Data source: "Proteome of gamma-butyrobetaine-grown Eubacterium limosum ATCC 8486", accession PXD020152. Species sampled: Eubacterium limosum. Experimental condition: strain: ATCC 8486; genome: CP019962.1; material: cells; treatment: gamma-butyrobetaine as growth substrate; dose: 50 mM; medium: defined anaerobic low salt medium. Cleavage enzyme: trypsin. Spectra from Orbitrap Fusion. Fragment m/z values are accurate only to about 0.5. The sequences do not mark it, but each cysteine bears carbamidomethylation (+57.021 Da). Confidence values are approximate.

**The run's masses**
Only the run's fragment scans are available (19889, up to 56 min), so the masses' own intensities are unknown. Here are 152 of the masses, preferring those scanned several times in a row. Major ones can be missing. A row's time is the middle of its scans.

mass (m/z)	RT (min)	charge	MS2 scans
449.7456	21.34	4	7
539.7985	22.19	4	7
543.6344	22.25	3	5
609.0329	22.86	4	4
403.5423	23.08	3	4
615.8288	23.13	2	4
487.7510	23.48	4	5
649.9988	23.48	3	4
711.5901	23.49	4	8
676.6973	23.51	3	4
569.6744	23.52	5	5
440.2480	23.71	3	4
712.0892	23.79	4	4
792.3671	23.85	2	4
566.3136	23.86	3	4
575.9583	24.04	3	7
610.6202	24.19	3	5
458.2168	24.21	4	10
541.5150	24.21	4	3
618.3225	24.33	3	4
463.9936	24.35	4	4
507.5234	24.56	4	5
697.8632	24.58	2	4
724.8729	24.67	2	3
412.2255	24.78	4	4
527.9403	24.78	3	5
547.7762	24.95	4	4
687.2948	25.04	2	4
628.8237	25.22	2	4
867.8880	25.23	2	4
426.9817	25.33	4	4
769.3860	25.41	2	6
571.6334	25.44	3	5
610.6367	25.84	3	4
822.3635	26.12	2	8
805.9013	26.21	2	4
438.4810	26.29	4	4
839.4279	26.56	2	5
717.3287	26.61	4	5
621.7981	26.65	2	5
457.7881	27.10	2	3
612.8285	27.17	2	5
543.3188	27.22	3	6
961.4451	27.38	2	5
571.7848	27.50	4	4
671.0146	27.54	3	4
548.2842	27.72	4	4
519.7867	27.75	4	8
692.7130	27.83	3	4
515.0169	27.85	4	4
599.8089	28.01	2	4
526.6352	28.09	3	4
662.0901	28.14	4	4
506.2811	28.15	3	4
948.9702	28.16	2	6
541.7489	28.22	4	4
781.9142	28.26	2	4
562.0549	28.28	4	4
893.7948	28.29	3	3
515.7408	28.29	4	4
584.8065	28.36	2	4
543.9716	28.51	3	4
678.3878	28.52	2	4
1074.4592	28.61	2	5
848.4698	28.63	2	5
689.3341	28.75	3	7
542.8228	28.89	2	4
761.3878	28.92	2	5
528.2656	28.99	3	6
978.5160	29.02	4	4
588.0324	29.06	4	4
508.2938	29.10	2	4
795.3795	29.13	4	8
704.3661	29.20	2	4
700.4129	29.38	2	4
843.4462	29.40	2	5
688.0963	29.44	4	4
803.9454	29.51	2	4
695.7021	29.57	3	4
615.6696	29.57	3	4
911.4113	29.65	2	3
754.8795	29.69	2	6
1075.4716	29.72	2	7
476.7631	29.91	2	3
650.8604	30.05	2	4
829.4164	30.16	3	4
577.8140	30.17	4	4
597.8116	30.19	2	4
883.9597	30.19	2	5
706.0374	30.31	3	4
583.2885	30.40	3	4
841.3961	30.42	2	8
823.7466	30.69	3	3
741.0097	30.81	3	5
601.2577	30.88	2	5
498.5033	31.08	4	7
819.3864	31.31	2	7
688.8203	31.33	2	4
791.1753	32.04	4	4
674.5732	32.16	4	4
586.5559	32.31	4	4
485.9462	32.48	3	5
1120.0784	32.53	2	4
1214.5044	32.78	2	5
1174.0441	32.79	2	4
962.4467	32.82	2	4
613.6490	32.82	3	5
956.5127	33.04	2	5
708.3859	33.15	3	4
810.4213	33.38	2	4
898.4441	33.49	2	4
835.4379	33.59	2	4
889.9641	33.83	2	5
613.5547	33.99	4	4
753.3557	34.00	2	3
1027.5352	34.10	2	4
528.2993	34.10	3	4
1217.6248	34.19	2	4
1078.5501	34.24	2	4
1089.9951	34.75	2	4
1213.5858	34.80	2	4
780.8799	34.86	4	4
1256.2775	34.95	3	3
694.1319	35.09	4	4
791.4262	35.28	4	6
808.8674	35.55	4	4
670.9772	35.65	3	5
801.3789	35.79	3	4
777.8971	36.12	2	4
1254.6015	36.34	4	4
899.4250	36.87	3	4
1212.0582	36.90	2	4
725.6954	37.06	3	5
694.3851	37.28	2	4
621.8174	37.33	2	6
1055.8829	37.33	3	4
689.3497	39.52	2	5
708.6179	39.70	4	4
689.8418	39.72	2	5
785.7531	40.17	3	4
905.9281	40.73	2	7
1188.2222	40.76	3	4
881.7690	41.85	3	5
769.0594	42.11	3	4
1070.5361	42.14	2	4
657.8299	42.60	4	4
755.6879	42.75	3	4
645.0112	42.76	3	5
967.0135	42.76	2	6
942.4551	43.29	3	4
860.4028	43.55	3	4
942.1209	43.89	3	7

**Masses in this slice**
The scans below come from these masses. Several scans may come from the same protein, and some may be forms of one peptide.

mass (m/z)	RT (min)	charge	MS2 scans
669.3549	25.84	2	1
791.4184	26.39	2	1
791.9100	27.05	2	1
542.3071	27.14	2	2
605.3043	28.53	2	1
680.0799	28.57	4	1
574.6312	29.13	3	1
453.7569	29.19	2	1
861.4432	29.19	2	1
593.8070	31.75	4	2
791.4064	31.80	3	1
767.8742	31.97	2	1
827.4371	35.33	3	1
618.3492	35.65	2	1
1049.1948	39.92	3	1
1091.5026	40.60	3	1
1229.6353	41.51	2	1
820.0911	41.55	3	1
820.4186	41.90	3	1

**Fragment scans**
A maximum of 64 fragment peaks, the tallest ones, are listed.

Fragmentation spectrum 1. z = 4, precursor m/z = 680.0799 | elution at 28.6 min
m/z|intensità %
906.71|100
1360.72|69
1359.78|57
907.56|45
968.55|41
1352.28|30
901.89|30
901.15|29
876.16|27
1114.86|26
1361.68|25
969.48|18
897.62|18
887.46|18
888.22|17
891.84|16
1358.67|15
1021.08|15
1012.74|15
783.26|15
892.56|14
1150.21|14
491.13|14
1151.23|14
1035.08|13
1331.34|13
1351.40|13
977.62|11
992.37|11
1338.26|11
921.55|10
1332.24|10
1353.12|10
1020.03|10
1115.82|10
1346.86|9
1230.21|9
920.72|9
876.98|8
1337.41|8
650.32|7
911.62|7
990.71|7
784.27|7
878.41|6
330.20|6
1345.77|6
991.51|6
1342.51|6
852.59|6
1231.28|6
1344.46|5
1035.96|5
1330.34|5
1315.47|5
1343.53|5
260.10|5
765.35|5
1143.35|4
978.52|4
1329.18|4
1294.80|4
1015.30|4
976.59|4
Interpreted peaks: no ion series assigned
Putative peptide: no peptide assigned

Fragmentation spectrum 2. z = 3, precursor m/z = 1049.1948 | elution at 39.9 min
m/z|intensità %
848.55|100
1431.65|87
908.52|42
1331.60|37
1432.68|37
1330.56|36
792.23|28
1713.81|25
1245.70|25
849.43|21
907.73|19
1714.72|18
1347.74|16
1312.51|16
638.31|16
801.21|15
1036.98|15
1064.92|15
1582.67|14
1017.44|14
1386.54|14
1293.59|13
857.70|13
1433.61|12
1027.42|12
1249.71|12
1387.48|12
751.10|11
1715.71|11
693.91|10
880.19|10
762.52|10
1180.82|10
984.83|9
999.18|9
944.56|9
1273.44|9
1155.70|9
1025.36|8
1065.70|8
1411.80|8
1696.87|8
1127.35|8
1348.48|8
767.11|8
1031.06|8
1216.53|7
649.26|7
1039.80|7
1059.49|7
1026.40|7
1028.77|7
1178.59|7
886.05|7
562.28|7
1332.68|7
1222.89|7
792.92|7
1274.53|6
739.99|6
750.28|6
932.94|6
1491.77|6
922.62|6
Interpreted peaks: no ion series assigned
Putative peptide: no confident match

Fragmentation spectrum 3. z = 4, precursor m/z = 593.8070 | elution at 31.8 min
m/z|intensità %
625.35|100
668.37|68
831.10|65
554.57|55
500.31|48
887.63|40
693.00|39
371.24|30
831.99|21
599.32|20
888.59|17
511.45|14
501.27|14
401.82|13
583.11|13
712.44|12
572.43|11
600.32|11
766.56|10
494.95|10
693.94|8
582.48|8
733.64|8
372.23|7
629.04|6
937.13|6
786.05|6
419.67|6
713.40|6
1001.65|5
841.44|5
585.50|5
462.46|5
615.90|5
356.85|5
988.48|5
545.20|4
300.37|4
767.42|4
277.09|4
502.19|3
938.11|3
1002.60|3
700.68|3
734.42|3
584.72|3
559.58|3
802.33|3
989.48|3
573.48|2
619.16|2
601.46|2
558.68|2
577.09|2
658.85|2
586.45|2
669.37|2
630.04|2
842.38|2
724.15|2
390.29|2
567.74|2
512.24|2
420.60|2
Interpreted peaks: 371.24 y3 +PVR; 500.31 y4 +E; 599.32 y5 +V; 712.44 y6 +L; 841.44 y7 +E; 988.48 y8 +F; 494.95 y8^2; 786.05 y13^2; 802.33 b8; 401.82 b8^2; 572.43 b11^2 +PED; 629.04 b12^2 +L; 693.00 b13^2 +Q; 766.56 b14^2 +F; 511.45 b14^3; 831.10 b15^2 +E; 554.57 b15^3; 887.63 b16^2 +L; 937.13 b17^2 +V; 625.35 b17^3; 1001.65 b18^2 +E; 668.37 b18^3; 733.64 b20^3 +PV; 372.23 y3 iso1; 501.27 y4 iso1; 600.32 y5 iso1; 713.40 y6 iso1; 989.48 y8 iso1
Putative peptide: SHHNVGGLPEDLQFELVEPVR - firm, 99%

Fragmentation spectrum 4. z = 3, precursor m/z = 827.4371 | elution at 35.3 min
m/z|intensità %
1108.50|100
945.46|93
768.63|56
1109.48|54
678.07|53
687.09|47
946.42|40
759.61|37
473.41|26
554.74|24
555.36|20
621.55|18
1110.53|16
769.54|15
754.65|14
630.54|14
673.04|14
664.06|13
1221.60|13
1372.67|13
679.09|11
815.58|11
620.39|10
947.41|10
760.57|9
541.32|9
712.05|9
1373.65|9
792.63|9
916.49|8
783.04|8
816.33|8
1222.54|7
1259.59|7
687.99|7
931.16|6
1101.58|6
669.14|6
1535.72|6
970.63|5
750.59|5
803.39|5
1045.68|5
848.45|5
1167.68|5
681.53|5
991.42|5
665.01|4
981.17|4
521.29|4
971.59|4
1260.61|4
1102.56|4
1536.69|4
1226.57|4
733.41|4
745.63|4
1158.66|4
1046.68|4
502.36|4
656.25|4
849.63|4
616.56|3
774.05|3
Interpreted peaks: 521.29 y5; 620.39 y6 +V; 733.41 y7 +I; 848.45 y8 +D; 945.46 y9 +P; 473.41 y9^2; 1108.50 y10 +Y; 554.74 y10^2; 1221.60 y11 +I; 754.65 y14^2 +QGT; 783.04 y15^2 +G; 970.63 y18^2 +DFL; 541.32 b5; 656.25 b6 +D; 803.39 b7 +F; 916.49 b8 +L; 1101.58 b10 +GQ; 1259.59 b12 +GT; 630.54 b12^2; 1372.67 b13 +I; 687.09 b13^2; 1535.72 b14 +Y; 768.63 b14^2; 931.16 b17^2 +PDI; 774.05 y15-18^2; 621.55 b12-18^2; 678.07 b13-18^2; 759.61 b14-18^2; 946.42 y9 iso1; 1102.56 b10 iso1; 1109.48 y10 iso1; 1222.54 y11 iso1; 1260.61 b12 iso1; 1373.65 b13 iso1; 1536.69 b14 iso1
Putative peptide: KLEGIDFLGQGTIYPDIVESGTK - firm, 99%

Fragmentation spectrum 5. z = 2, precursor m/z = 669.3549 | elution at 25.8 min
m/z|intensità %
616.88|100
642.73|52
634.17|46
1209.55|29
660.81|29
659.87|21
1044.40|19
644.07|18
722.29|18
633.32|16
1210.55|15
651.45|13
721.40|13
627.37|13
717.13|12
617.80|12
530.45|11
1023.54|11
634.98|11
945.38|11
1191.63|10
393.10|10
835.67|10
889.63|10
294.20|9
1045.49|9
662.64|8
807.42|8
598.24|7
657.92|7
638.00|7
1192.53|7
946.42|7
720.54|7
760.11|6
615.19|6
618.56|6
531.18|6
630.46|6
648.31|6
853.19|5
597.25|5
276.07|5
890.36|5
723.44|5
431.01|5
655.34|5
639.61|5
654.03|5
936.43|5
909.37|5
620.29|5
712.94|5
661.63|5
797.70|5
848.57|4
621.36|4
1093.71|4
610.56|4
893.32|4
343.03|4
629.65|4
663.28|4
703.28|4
Interpreted peaks: 294.20 y2 +FK; 393.10 y3 +V; 720.54 y6 +VVE; 807.42 y7 +S; 936.43 y8 +E; 1023.54 y9 +S; 1209.55 y11 +GE; 531.18 b5; 717.13 b7 +SV; 945.38 b9 +VE; 1044.40 b10 +V; 1191.63 b11 +F; 276.07 y2-18; 703.28 y6-17; 946.42 b9 iso1; 1045.49 b10 iso1; 1210.55 y11 iso1
Putative peptide: KGESESVVEVFK - firm, 99%

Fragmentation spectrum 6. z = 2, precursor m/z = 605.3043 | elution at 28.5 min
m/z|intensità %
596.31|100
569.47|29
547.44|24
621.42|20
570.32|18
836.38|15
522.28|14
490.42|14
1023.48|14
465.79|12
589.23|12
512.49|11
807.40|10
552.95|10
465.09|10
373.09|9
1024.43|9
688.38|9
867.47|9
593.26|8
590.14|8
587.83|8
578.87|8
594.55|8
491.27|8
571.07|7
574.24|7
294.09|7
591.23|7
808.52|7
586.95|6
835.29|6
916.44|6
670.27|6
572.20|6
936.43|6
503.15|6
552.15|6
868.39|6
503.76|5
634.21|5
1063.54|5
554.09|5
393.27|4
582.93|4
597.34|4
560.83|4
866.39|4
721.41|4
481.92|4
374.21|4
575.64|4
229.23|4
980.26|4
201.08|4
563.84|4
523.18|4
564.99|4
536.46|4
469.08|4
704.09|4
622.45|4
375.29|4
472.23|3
Compared with scan 5, this peptide measures about 128.10 Da lighter. Recurring here: scan 5's y2, y3, y7, y8 and y9. Moved by the same mass: scan 5's b7 to 589.23 (b6 here), b10 to 916.44 (b9 here), b11 to 1063.54 (b10 here).
Interpreted peaks: 294.09 y2 +FK; 393.27 y3 +V; 522.28 y4 +E; 621.42 y5 +V; 807.40 y7 +SV; 936.43 y8 +E; 1023.48 y9 +S; 512.49 y9^2; 589.23 b6; 688.38 b7 +V; 916.44 b9 +EV; 1063.54 b10 +F; 472.23 b5-18; 670.27 b7-18; 596.31 prec-18^2; 523.18 y4 iso1; 622.45 y5 iso1; 808.52 y7 iso1; 1024.43 y9 iso1
Putative peptide: GESESVVEVFK - firm, 99%

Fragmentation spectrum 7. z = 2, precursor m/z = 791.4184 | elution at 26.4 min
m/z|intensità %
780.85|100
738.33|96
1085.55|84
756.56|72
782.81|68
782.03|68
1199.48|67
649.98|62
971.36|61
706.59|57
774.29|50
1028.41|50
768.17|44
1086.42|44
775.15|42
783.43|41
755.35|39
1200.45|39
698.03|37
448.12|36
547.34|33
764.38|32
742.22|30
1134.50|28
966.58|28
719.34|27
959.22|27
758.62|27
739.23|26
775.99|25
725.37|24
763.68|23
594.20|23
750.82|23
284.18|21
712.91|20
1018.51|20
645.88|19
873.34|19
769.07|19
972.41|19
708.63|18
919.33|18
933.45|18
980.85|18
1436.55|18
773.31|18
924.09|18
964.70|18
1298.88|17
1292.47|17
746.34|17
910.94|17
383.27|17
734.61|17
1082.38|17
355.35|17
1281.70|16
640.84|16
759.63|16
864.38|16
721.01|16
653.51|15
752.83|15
Interpreted peaks: 448.12 y4; 547.34 y5 +V; 971.36 y9; 1028.41 y10 +G; 1085.55 y11 +G; 1199.48 y12 +N; 649.98 y13^2 +V; 706.59 y14^2 +I; 284.18 b3 +GII; 383.27 b4 +V; 1134.50 b12; 742.22 y7-18; 594.20 b7-17; 919.33 b10-17; 1018.51 b11-17; 782.81 prec-18^2; 972.41 y9 iso1; 1086.42 y11 iso1; 1200.45 y12 iso1
Putative peptide: GIIVNGGPNNVVDGEK - firm, 99%

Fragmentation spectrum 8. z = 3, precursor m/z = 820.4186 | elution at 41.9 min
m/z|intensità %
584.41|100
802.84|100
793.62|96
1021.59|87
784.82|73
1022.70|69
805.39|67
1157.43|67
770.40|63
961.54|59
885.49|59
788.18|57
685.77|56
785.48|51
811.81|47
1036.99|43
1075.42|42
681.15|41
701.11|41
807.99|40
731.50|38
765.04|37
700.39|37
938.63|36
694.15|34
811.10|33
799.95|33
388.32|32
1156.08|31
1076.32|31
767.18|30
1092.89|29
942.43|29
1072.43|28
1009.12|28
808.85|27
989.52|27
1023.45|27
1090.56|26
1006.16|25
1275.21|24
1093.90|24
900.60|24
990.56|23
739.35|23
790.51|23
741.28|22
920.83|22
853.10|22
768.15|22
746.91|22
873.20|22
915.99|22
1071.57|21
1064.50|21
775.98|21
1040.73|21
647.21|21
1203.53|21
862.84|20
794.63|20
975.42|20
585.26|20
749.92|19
Interpreted peaks: 388.32 y3 +LQK; 584.41 y5 +PV; 770.40 y6 +W; 885.49 y7 +D; 685.77 y11^2; 989.52 b10; 1090.56 b11 +T; 1203.53 b12 +I; 731.50 b14^2 +EE; 788.18 b15^2 +I; 938.63 b17^2 +DW; 1036.99 b19^2 +PV; 1157.43 b21^2 +LQ; 1071.57 y19-18^2; 585.26 y5 iso1
Putative peptide: AIN(deam)TVDAMTATIEEIDWPVLQK - fair, 75%; none of these - speculative, 25%

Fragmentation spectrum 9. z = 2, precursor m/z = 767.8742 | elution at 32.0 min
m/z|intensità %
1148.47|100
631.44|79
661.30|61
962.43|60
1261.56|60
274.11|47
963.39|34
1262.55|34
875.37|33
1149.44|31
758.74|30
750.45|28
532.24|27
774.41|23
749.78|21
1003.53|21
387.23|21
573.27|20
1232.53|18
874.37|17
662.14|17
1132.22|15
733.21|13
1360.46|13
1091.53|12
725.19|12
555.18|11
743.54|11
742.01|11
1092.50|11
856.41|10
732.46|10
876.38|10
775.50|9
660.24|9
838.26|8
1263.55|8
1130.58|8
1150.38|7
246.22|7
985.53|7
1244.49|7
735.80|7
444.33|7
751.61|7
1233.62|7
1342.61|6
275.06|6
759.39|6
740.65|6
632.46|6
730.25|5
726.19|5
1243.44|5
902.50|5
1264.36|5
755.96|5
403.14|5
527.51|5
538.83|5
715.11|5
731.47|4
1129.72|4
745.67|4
Interpreted peaks: 403.14 y3 +EVR; 532.24 y4 +E; 661.30 y5 +E; 774.41 y6 +L; 875.37 y7 +T; 962.43 y8 +S; 1091.53 y9 +E; 1148.47 y10 +G; 1261.56 y11 +L; 631.44 y11^2; 387.23 b3 +SWL; 444.33 b4 +G; 573.27 b5 +E; 660.24 b6 +S; 874.37 b8 +TL; 1003.53 b9 +E; 1360.46 b12 +EEV; 1130.58 y10-18; 555.18 b5-18; 856.41 b8-18; 985.53 b9-18; 1342.61 b12-18; 246.22 a2; 274.11 y2 or b2; 758.74 prec-18^2; 662.14 y5 iso1; 775.50 y6 iso1; 876.38 y7 iso1; 963.39 y8 iso1; 1149.44 y10 iso1; 1262.55 y11 iso1
Putative peptide: SWLGESTLEEEVR - firm, 99%

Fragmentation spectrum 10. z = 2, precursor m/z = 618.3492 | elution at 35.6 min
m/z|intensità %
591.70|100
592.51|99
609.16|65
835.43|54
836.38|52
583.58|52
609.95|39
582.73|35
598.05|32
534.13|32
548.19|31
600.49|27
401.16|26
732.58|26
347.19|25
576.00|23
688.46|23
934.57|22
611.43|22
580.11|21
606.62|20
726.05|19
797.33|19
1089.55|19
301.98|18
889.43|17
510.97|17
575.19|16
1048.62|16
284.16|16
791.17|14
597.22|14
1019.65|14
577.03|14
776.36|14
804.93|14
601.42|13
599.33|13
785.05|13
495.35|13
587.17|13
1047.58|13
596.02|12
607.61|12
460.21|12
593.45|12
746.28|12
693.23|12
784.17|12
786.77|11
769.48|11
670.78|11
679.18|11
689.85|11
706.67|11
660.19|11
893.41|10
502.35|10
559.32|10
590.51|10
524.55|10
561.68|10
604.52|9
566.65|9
Interpreted peaks: 347.19 y3 +AEK; 460.21 y4 +L; 688.46 y6 +DI; 835.43 y7 +F; 934.57 y8 +V; 1047.58 y9 +L; 524.55 y9^2; 301.98 b3 +STL; 401.16 b4 +V; 548.19 b5 +F; 776.36 b7 +DI; 889.43 b8 +L; 1089.55 b10 +AE; 284.16 b3-18; 609.16 prec-18^2
Putative peptide: STLVFDILAEK - firm, 99%

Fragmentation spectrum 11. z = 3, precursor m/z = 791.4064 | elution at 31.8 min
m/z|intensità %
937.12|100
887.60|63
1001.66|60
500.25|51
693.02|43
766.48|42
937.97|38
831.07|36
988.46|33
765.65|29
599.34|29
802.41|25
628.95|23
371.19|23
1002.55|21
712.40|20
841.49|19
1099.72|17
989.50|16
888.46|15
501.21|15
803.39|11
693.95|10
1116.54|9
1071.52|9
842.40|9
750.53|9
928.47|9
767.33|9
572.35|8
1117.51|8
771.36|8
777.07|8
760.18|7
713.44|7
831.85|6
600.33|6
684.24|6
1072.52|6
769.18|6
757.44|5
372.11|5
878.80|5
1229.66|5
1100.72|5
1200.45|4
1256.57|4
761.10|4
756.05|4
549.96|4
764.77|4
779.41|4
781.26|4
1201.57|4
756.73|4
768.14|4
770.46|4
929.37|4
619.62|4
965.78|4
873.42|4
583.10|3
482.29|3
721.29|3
Same neutral mass as scan 3, at another charge and at about the same time. Recurring here: that scan's b17^2, b18^2, y3, y4, y5, y6, y7 and y8.
Interpreted peaks: 371.19 y3 +PVR; 500.25 y4 +E; 599.34 y5 +V; 712.40 y6 +L; 841.49 y7 +E; 988.46 y8 +F; 1116.54 y9 +Q; 1229.66 y10 +L; 802.41 b8; 572.35 b11^2 +PED; 1256.57 b12 +L; 628.95 b12^2; 693.02 b13^2 +Q; 766.48 b14^2 +F; 831.07 b15^2 +E; 887.60 b16^2 +L; 937.12 b17^2 +V; 1001.66 b18^2 +E; 1099.72 b20^2 +PV; 482.29 y4-18; 372.11 y3 iso1; 501.21 y4 iso1; 600.33 y5 iso1; 713.44 y6 iso1; 803.39 b8 iso1; 989.50 y8 iso1; 1117.51 y9 iso1
Putative peptide: SHHNVGGLPEDLQFELVEPVR - firm, 99%

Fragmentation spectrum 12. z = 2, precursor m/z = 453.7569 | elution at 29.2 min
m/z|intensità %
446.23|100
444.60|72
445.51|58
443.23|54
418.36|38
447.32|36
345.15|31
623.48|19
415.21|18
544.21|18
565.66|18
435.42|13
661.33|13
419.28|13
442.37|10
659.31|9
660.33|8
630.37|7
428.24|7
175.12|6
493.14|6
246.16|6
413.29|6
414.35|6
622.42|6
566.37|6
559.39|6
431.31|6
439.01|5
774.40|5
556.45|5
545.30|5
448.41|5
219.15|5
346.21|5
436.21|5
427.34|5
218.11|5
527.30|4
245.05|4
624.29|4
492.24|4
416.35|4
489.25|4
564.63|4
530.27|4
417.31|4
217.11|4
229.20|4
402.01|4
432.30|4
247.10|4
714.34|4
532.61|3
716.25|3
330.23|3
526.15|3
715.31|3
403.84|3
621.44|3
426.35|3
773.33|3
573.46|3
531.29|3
Interpreted peaks: 175.12 y1 +R; 345.15 y3 +GL; 446.23 y4 +T; 559.39 y5 +I; 630.37 y6 +A; 428.24 y4-18; 330.23 b3-18; 443.23 b4-18; 544.21 b5-18; 714.34 b7-18; 444.60 prec-18^2; 447.32 y4 iso1; 545.30 b5-18 iso1
Putative peptide: EFAITGLR - firm, 99%

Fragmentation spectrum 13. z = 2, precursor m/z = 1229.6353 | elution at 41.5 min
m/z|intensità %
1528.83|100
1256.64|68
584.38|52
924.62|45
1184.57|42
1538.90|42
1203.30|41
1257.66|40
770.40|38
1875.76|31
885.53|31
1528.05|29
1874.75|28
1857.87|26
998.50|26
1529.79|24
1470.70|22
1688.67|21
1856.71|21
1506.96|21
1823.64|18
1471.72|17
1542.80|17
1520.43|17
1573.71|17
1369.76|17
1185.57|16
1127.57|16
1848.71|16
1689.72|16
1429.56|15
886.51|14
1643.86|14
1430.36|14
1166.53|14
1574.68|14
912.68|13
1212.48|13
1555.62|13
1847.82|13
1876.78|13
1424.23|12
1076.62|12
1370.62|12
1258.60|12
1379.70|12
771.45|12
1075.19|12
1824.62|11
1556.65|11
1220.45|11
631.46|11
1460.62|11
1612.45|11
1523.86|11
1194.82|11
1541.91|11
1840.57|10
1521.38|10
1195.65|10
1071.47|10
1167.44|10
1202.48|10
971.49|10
Interpreted peaks: 584.38 y5; 770.40 y6 +W; 885.53 y7 +D; 998.50 y8 +I; 1127.57 y9 +E; 1256.64 y10 +E; 1369.76 y11 +I; 1470.70 y12 +T; 1202.48 b12; 1460.62 b14 +EE; 1573.71 b15 +I; 1688.67 b16 +D; 1874.75 b17 +W; 1071.47 b11-18; 1184.57 b12-18; 1555.62 b15-18; 1857.87 b17-17; 971.49 b10-17 or y17-18^2; 1220.45 prec-18^2; 771.45 y6 iso1; 886.51 y7 iso1; 1257.66 y10 iso1; 1370.62 y11 iso1; 1471.72 y12 iso1; 1574.68 b15 iso1; 1689.72 b16 iso1; 1875.76 b17 iso1
Putative peptide: AINTVDAMTATIEEIDWPVLQK - good, 90%

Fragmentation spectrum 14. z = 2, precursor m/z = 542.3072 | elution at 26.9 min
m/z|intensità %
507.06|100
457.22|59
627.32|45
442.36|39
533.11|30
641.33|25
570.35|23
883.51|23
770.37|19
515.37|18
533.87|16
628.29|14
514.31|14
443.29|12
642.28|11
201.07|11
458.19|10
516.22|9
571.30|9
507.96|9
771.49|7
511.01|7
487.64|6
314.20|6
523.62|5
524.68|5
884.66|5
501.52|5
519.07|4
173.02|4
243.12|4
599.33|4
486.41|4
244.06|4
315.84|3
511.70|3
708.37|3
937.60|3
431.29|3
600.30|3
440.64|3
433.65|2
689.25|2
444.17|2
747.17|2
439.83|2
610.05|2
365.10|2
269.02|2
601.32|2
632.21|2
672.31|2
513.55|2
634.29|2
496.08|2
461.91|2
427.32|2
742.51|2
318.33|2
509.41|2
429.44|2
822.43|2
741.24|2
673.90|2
Interpreted peaks: 457.22 y4; 570.35 y5 +L; 641.33 y6 +A; 770.37 y7 +E; 883.51 y8 +L; 442.36 y8^2; 507.06 y9^2 +E; 201.07 b2 +AE; 314.20 b3 +L; 514.31 b5 +EA; 627.32 b6 +L; 937.60 b9 +PNV; 173.02 a2; 599.33 a6; 533.11 prec-18^2; 458.19 y4 iso1; 571.30 y5 iso1; 628.29 b6 iso1; 642.28 y6 iso1; 771.49 y7 iso1; 884.66 y8 iso1
Putative peptide: AELEALPNVK - firm, 99%

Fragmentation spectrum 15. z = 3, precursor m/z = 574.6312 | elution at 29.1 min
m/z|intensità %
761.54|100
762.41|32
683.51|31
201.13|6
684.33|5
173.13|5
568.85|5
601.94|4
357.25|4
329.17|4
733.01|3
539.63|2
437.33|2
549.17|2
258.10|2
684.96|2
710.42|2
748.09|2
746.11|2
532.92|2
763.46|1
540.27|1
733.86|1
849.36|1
Interpreted peaks: 710.42 y6; 437.33 y7^2 +Y; 601.94 y10^2 +SEI; 683.51 y11^2 +Y; 733.01 y12^2 +V; 761.54 y13^2 +G; 201.13 b2 +SL; 258.10 b3 +G; 357.25 b4 +V; 849.36 b8; 173.13 a2; 568.85 prec-18^3
Putative peptide: SLGVYSEIYPHDITK - good, 90%

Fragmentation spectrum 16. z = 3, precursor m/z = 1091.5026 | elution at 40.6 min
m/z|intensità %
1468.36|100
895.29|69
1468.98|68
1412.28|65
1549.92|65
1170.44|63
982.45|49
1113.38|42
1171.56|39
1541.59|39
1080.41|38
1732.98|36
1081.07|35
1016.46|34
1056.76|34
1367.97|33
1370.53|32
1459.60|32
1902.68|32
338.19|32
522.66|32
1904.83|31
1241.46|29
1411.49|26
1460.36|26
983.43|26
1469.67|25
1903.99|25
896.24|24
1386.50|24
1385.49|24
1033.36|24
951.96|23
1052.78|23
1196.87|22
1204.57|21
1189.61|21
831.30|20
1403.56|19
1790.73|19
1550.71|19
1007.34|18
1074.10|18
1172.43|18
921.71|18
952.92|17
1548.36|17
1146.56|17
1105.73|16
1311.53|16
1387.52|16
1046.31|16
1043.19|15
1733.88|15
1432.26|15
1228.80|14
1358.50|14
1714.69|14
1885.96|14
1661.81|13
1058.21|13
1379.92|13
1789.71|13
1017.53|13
Interpreted peaks: 338.19 y2 +YR; 895.29 y7; 982.45 y8 +S; 1113.38 y9 +M; 1170.44 y10 +G; 1241.46 y11 +A; 1370.53 y12 +E; 1385.49 b14; 1661.81 b16 +YL; 831.30 b16^2; 1732.98 b17 +A; 1789.71 b18 +G; 1902.68 b19 +I; 951.96 b19^2; 1016.46 b20^2 +E; 1080.41 b22^2 +AG; 1189.61 b24^2 +MS; 1311.53 b26^2 +DE; 1411.49 b28^2 +EA; 1468.36 b29^2 +I; 1549.92 b30^2 +Y; 1204.57 b13-18; 1714.69 b17-18; 1007.34 b20-18^2; 1043.19 b21-18^2; 1046.31 b11-18 or y19-17^2; 896.24 y7 iso1; 983.43 y8 iso1; 1171.56 y10 iso1; 1386.50 b14 iso1; 1733.88 b17 iso1
Putative peptide: VVDTTGAGDTFTGYYLAGIEAGMSDEEAIYR - good, 90%

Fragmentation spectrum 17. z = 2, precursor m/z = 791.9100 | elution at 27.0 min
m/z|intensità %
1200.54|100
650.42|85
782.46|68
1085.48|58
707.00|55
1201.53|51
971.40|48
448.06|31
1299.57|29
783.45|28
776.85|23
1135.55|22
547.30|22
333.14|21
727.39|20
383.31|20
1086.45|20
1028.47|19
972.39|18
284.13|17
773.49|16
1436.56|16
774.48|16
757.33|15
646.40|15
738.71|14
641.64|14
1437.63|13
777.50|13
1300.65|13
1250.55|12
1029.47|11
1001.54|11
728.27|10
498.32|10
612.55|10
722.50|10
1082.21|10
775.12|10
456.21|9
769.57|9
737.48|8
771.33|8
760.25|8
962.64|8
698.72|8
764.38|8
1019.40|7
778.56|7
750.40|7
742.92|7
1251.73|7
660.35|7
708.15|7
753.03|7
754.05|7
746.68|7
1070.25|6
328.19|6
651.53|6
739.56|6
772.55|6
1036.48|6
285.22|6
Relative to scan 7, the neutral mass is about 0.98 Da heavier. Recurring here: that scan's b4, y4, y5, y9, y10, y11, y13^2 and y14^2.
Interpreted peaks: 333.14 y3 +GEK; 448.06 y4 +D; 547.30 y5 +V; 646.40 y6 +V; 760.25 y7 +N; 971.40 y9 +PN; 1028.47 y10 +G; 1085.48 y11 +G; 1200.54 y12 +N(deam); 1299.57 y13 +V; 650.42 y13^2; 707.00 y14^2 +I; 284.13 b3 +GII; 383.31 b4 +V; 498.32 b5 +N(deam); 1036.48 b11; 1135.55 b12 +V; 1250.55 b13 +D; 1436.56 b15 +GE; 1019.40 b11-17; 782.46 prec-18^2; 972.39 y9 iso1; 1029.47 y10 iso1; 1086.45 y11 iso1; 1201.53 y12 iso1; 1251.73 b13 iso1; 1300.65 y13 iso1; 1437.63 b15 iso1
Putative peptide: GIIVN(deam)GGPNNVVDGEK - firm, 99%

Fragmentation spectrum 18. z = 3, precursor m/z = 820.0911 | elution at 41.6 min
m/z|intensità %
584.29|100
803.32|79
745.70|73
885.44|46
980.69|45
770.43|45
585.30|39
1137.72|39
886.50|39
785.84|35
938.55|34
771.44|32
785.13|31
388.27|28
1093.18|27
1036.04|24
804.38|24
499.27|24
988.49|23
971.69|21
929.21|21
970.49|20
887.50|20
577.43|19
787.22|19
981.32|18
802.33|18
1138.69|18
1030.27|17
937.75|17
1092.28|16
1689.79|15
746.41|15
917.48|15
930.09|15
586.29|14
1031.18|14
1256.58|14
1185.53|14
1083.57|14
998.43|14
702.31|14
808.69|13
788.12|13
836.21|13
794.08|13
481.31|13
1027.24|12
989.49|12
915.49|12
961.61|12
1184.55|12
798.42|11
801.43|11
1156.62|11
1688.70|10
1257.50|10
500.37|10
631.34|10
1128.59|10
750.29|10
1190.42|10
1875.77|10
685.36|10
Same neutral mass as scan 13, at another charge and at about the same time. The peaks in common include that scan's b16, y5, y6, y7, y8 and y10.
Interpreted peaks: 388.27 y3 +LQK; 584.29 y5 +PV; 770.43 y6 +W; 885.44 y7 +D; 998.43 y8 +I; 1256.58 y10 +EE; 980.69 y17^2; 1030.27 y18^2 +V; 1137.72 y20^2 +NT; 499.27 b5; 917.48 b9; 988.49 b10 +A; 1688.70 b16; 1036.04 b19^2 +WPV; 1156.62 b21^2 +LQ; 971.69 y17-18^2; 1128.59 y20-18^2; 481.31 b5-18; 798.42 b8-18; 970.49 b10-18; 1184.55 b12-18; 1083.57 b20-18^2; 685.36 b7 or y11^2; 500.37 b5 iso1; 585.30 y5 iso1; 989.49 b10 iso1; 1257.50 y10 iso1
Putative peptide: AINTVDAMTATIEEIDWPVLQK - firm, 99%

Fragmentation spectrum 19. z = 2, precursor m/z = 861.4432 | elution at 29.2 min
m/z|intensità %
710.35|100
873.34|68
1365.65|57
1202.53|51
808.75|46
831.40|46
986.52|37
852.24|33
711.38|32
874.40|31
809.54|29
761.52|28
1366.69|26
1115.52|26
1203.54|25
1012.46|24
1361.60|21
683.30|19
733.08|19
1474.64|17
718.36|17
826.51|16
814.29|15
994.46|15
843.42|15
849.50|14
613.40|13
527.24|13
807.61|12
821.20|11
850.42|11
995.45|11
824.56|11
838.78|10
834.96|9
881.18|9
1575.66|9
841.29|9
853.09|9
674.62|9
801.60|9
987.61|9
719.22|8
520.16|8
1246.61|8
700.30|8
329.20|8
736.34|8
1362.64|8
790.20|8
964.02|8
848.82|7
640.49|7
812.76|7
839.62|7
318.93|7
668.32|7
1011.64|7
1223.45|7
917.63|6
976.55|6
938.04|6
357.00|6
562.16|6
Same neutral mass as scan 15, at another charge and at about the same time. Recurring here: scan 15's b8, y6, y11^2, y12^2 and y13^2.
Interpreted peaks: 613.40 y5; 710.35 y6 +P; 873.34 y7 +Y; 986.52 y8 +I; 1115.52 y9 +E; 1202.53 y10 +S; 1365.65 y11 +Y; 683.30 y11^2; 733.08 y12^2 +V; 761.52 y13^2 +G; 520.16 b5; 736.34 b7 +SE; 849.50 b8 +I; 1012.46 b9 +Y; 1246.61 b11 +PH; 1361.60 b12 +D; 1474.64 b13 +I; 1575.66 b14 +T; 718.36 b7-18; 831.40 b8-18; 994.46 b9-18; 329.20 a4; 852.24 prec-18^2; 711.38 y6 iso1; 719.22 b7-18 iso1; 874.40 y7 iso1; 987.61 y8 iso1; 995.45 b9-18 iso1; 1203.54 y10 iso1; 1362.64 b12 iso1; 1366.69 y11 iso1
Putative peptide: SLGVYSEIYPHDITK - firm, 99%

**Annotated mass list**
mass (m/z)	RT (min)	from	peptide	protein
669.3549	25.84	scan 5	KGESESVVEVFK	GMP synthase (glutamine-hydrolyzing) (A0AAC9QSR4)
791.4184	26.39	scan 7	GIIVNGGPNNVVDGEK	GMP synthase (glutamine-hydrolyzing) (A0AAC9QSR4)
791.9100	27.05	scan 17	GIIVN(deam)GGPNNVVDGEK	GMP synthase (glutamine-hydrolyzing) (A0AAC9QSR4)
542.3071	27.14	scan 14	AELEALPNVK	GMP synthase (glutamine-hydrolyzing) (A0AAC9QSR4)
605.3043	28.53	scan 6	GESESVVEVFK	GMP synthase (glutamine-hydrolyzing) (A0AAC9QSR4)
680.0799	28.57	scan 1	unknown	-
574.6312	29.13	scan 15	SLGVYSEIYPHDITK	GMP synthase (glutamine-hydrolyzing) (A0AAC9QSR4)
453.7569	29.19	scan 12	EFAITGLR	pgsA
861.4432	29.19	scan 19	SLGVYSEIYPHDITK	GMP synthase (glutamine-hydrolyzing) (A0AAC9QSR4)
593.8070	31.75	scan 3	SHHNVGGLPEDLQFELVEPVR	GMP synthase (glutamine-hydrolyzing) (A0AAC9QSR4)
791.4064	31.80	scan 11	SHHNVGGLPEDLQFELVEPVR	GMP synthase (glutamine-hydrolyzing) (A0AAC9QSR4)
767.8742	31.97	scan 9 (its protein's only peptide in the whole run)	SWLGESTLEEEVR	thiE (rests on one peptide)
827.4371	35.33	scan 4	KLEGIDFLGQGTIYPDIVESGTK	GMP synthase (glutamine-hydrolyzing) (A0AAC9QSR4)
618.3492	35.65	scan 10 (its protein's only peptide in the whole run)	STLVFDILAEK	UvrABC system protein A (A0ABT5UQC7) (rests on one peptide)
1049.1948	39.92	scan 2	unknown	-
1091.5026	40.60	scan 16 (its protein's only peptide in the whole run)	VVDTTGAGDTFTGYYLAGIEAGMSDEEAIYR	rbsK (rests on one peptide)
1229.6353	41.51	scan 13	AINTVDAMTATIEEIDWPVLQK	GMP synthase (glutamine-hydrolyzing) (A0AAC9QSR4)
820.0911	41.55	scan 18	AINTVDAMTATIEEIDWPVLQK	GMP synthase (glutamine-hydrolyzing) (A0AAC9QSR4)
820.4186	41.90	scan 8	AIN(deam)TVDAMTATIEEIDWPVLQK (uncertain)	GMP synthase (glutamine-hydrolyzing) (A0AAC9QSR4), if the peptide is right

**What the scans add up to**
- Scans 3, 4, 5, 6, 7, 11, 13, 14, 15, 17, 18 and 19: 8 peptides of GMP synthase (glutamine-hydrolyzing) (B2M23_05110, A0AAC9QSR4). These scans cover residues 25-65, 180-191, 238-260, 267-287 and 384-405 of its 435 residues. Scan 8 may belong here too.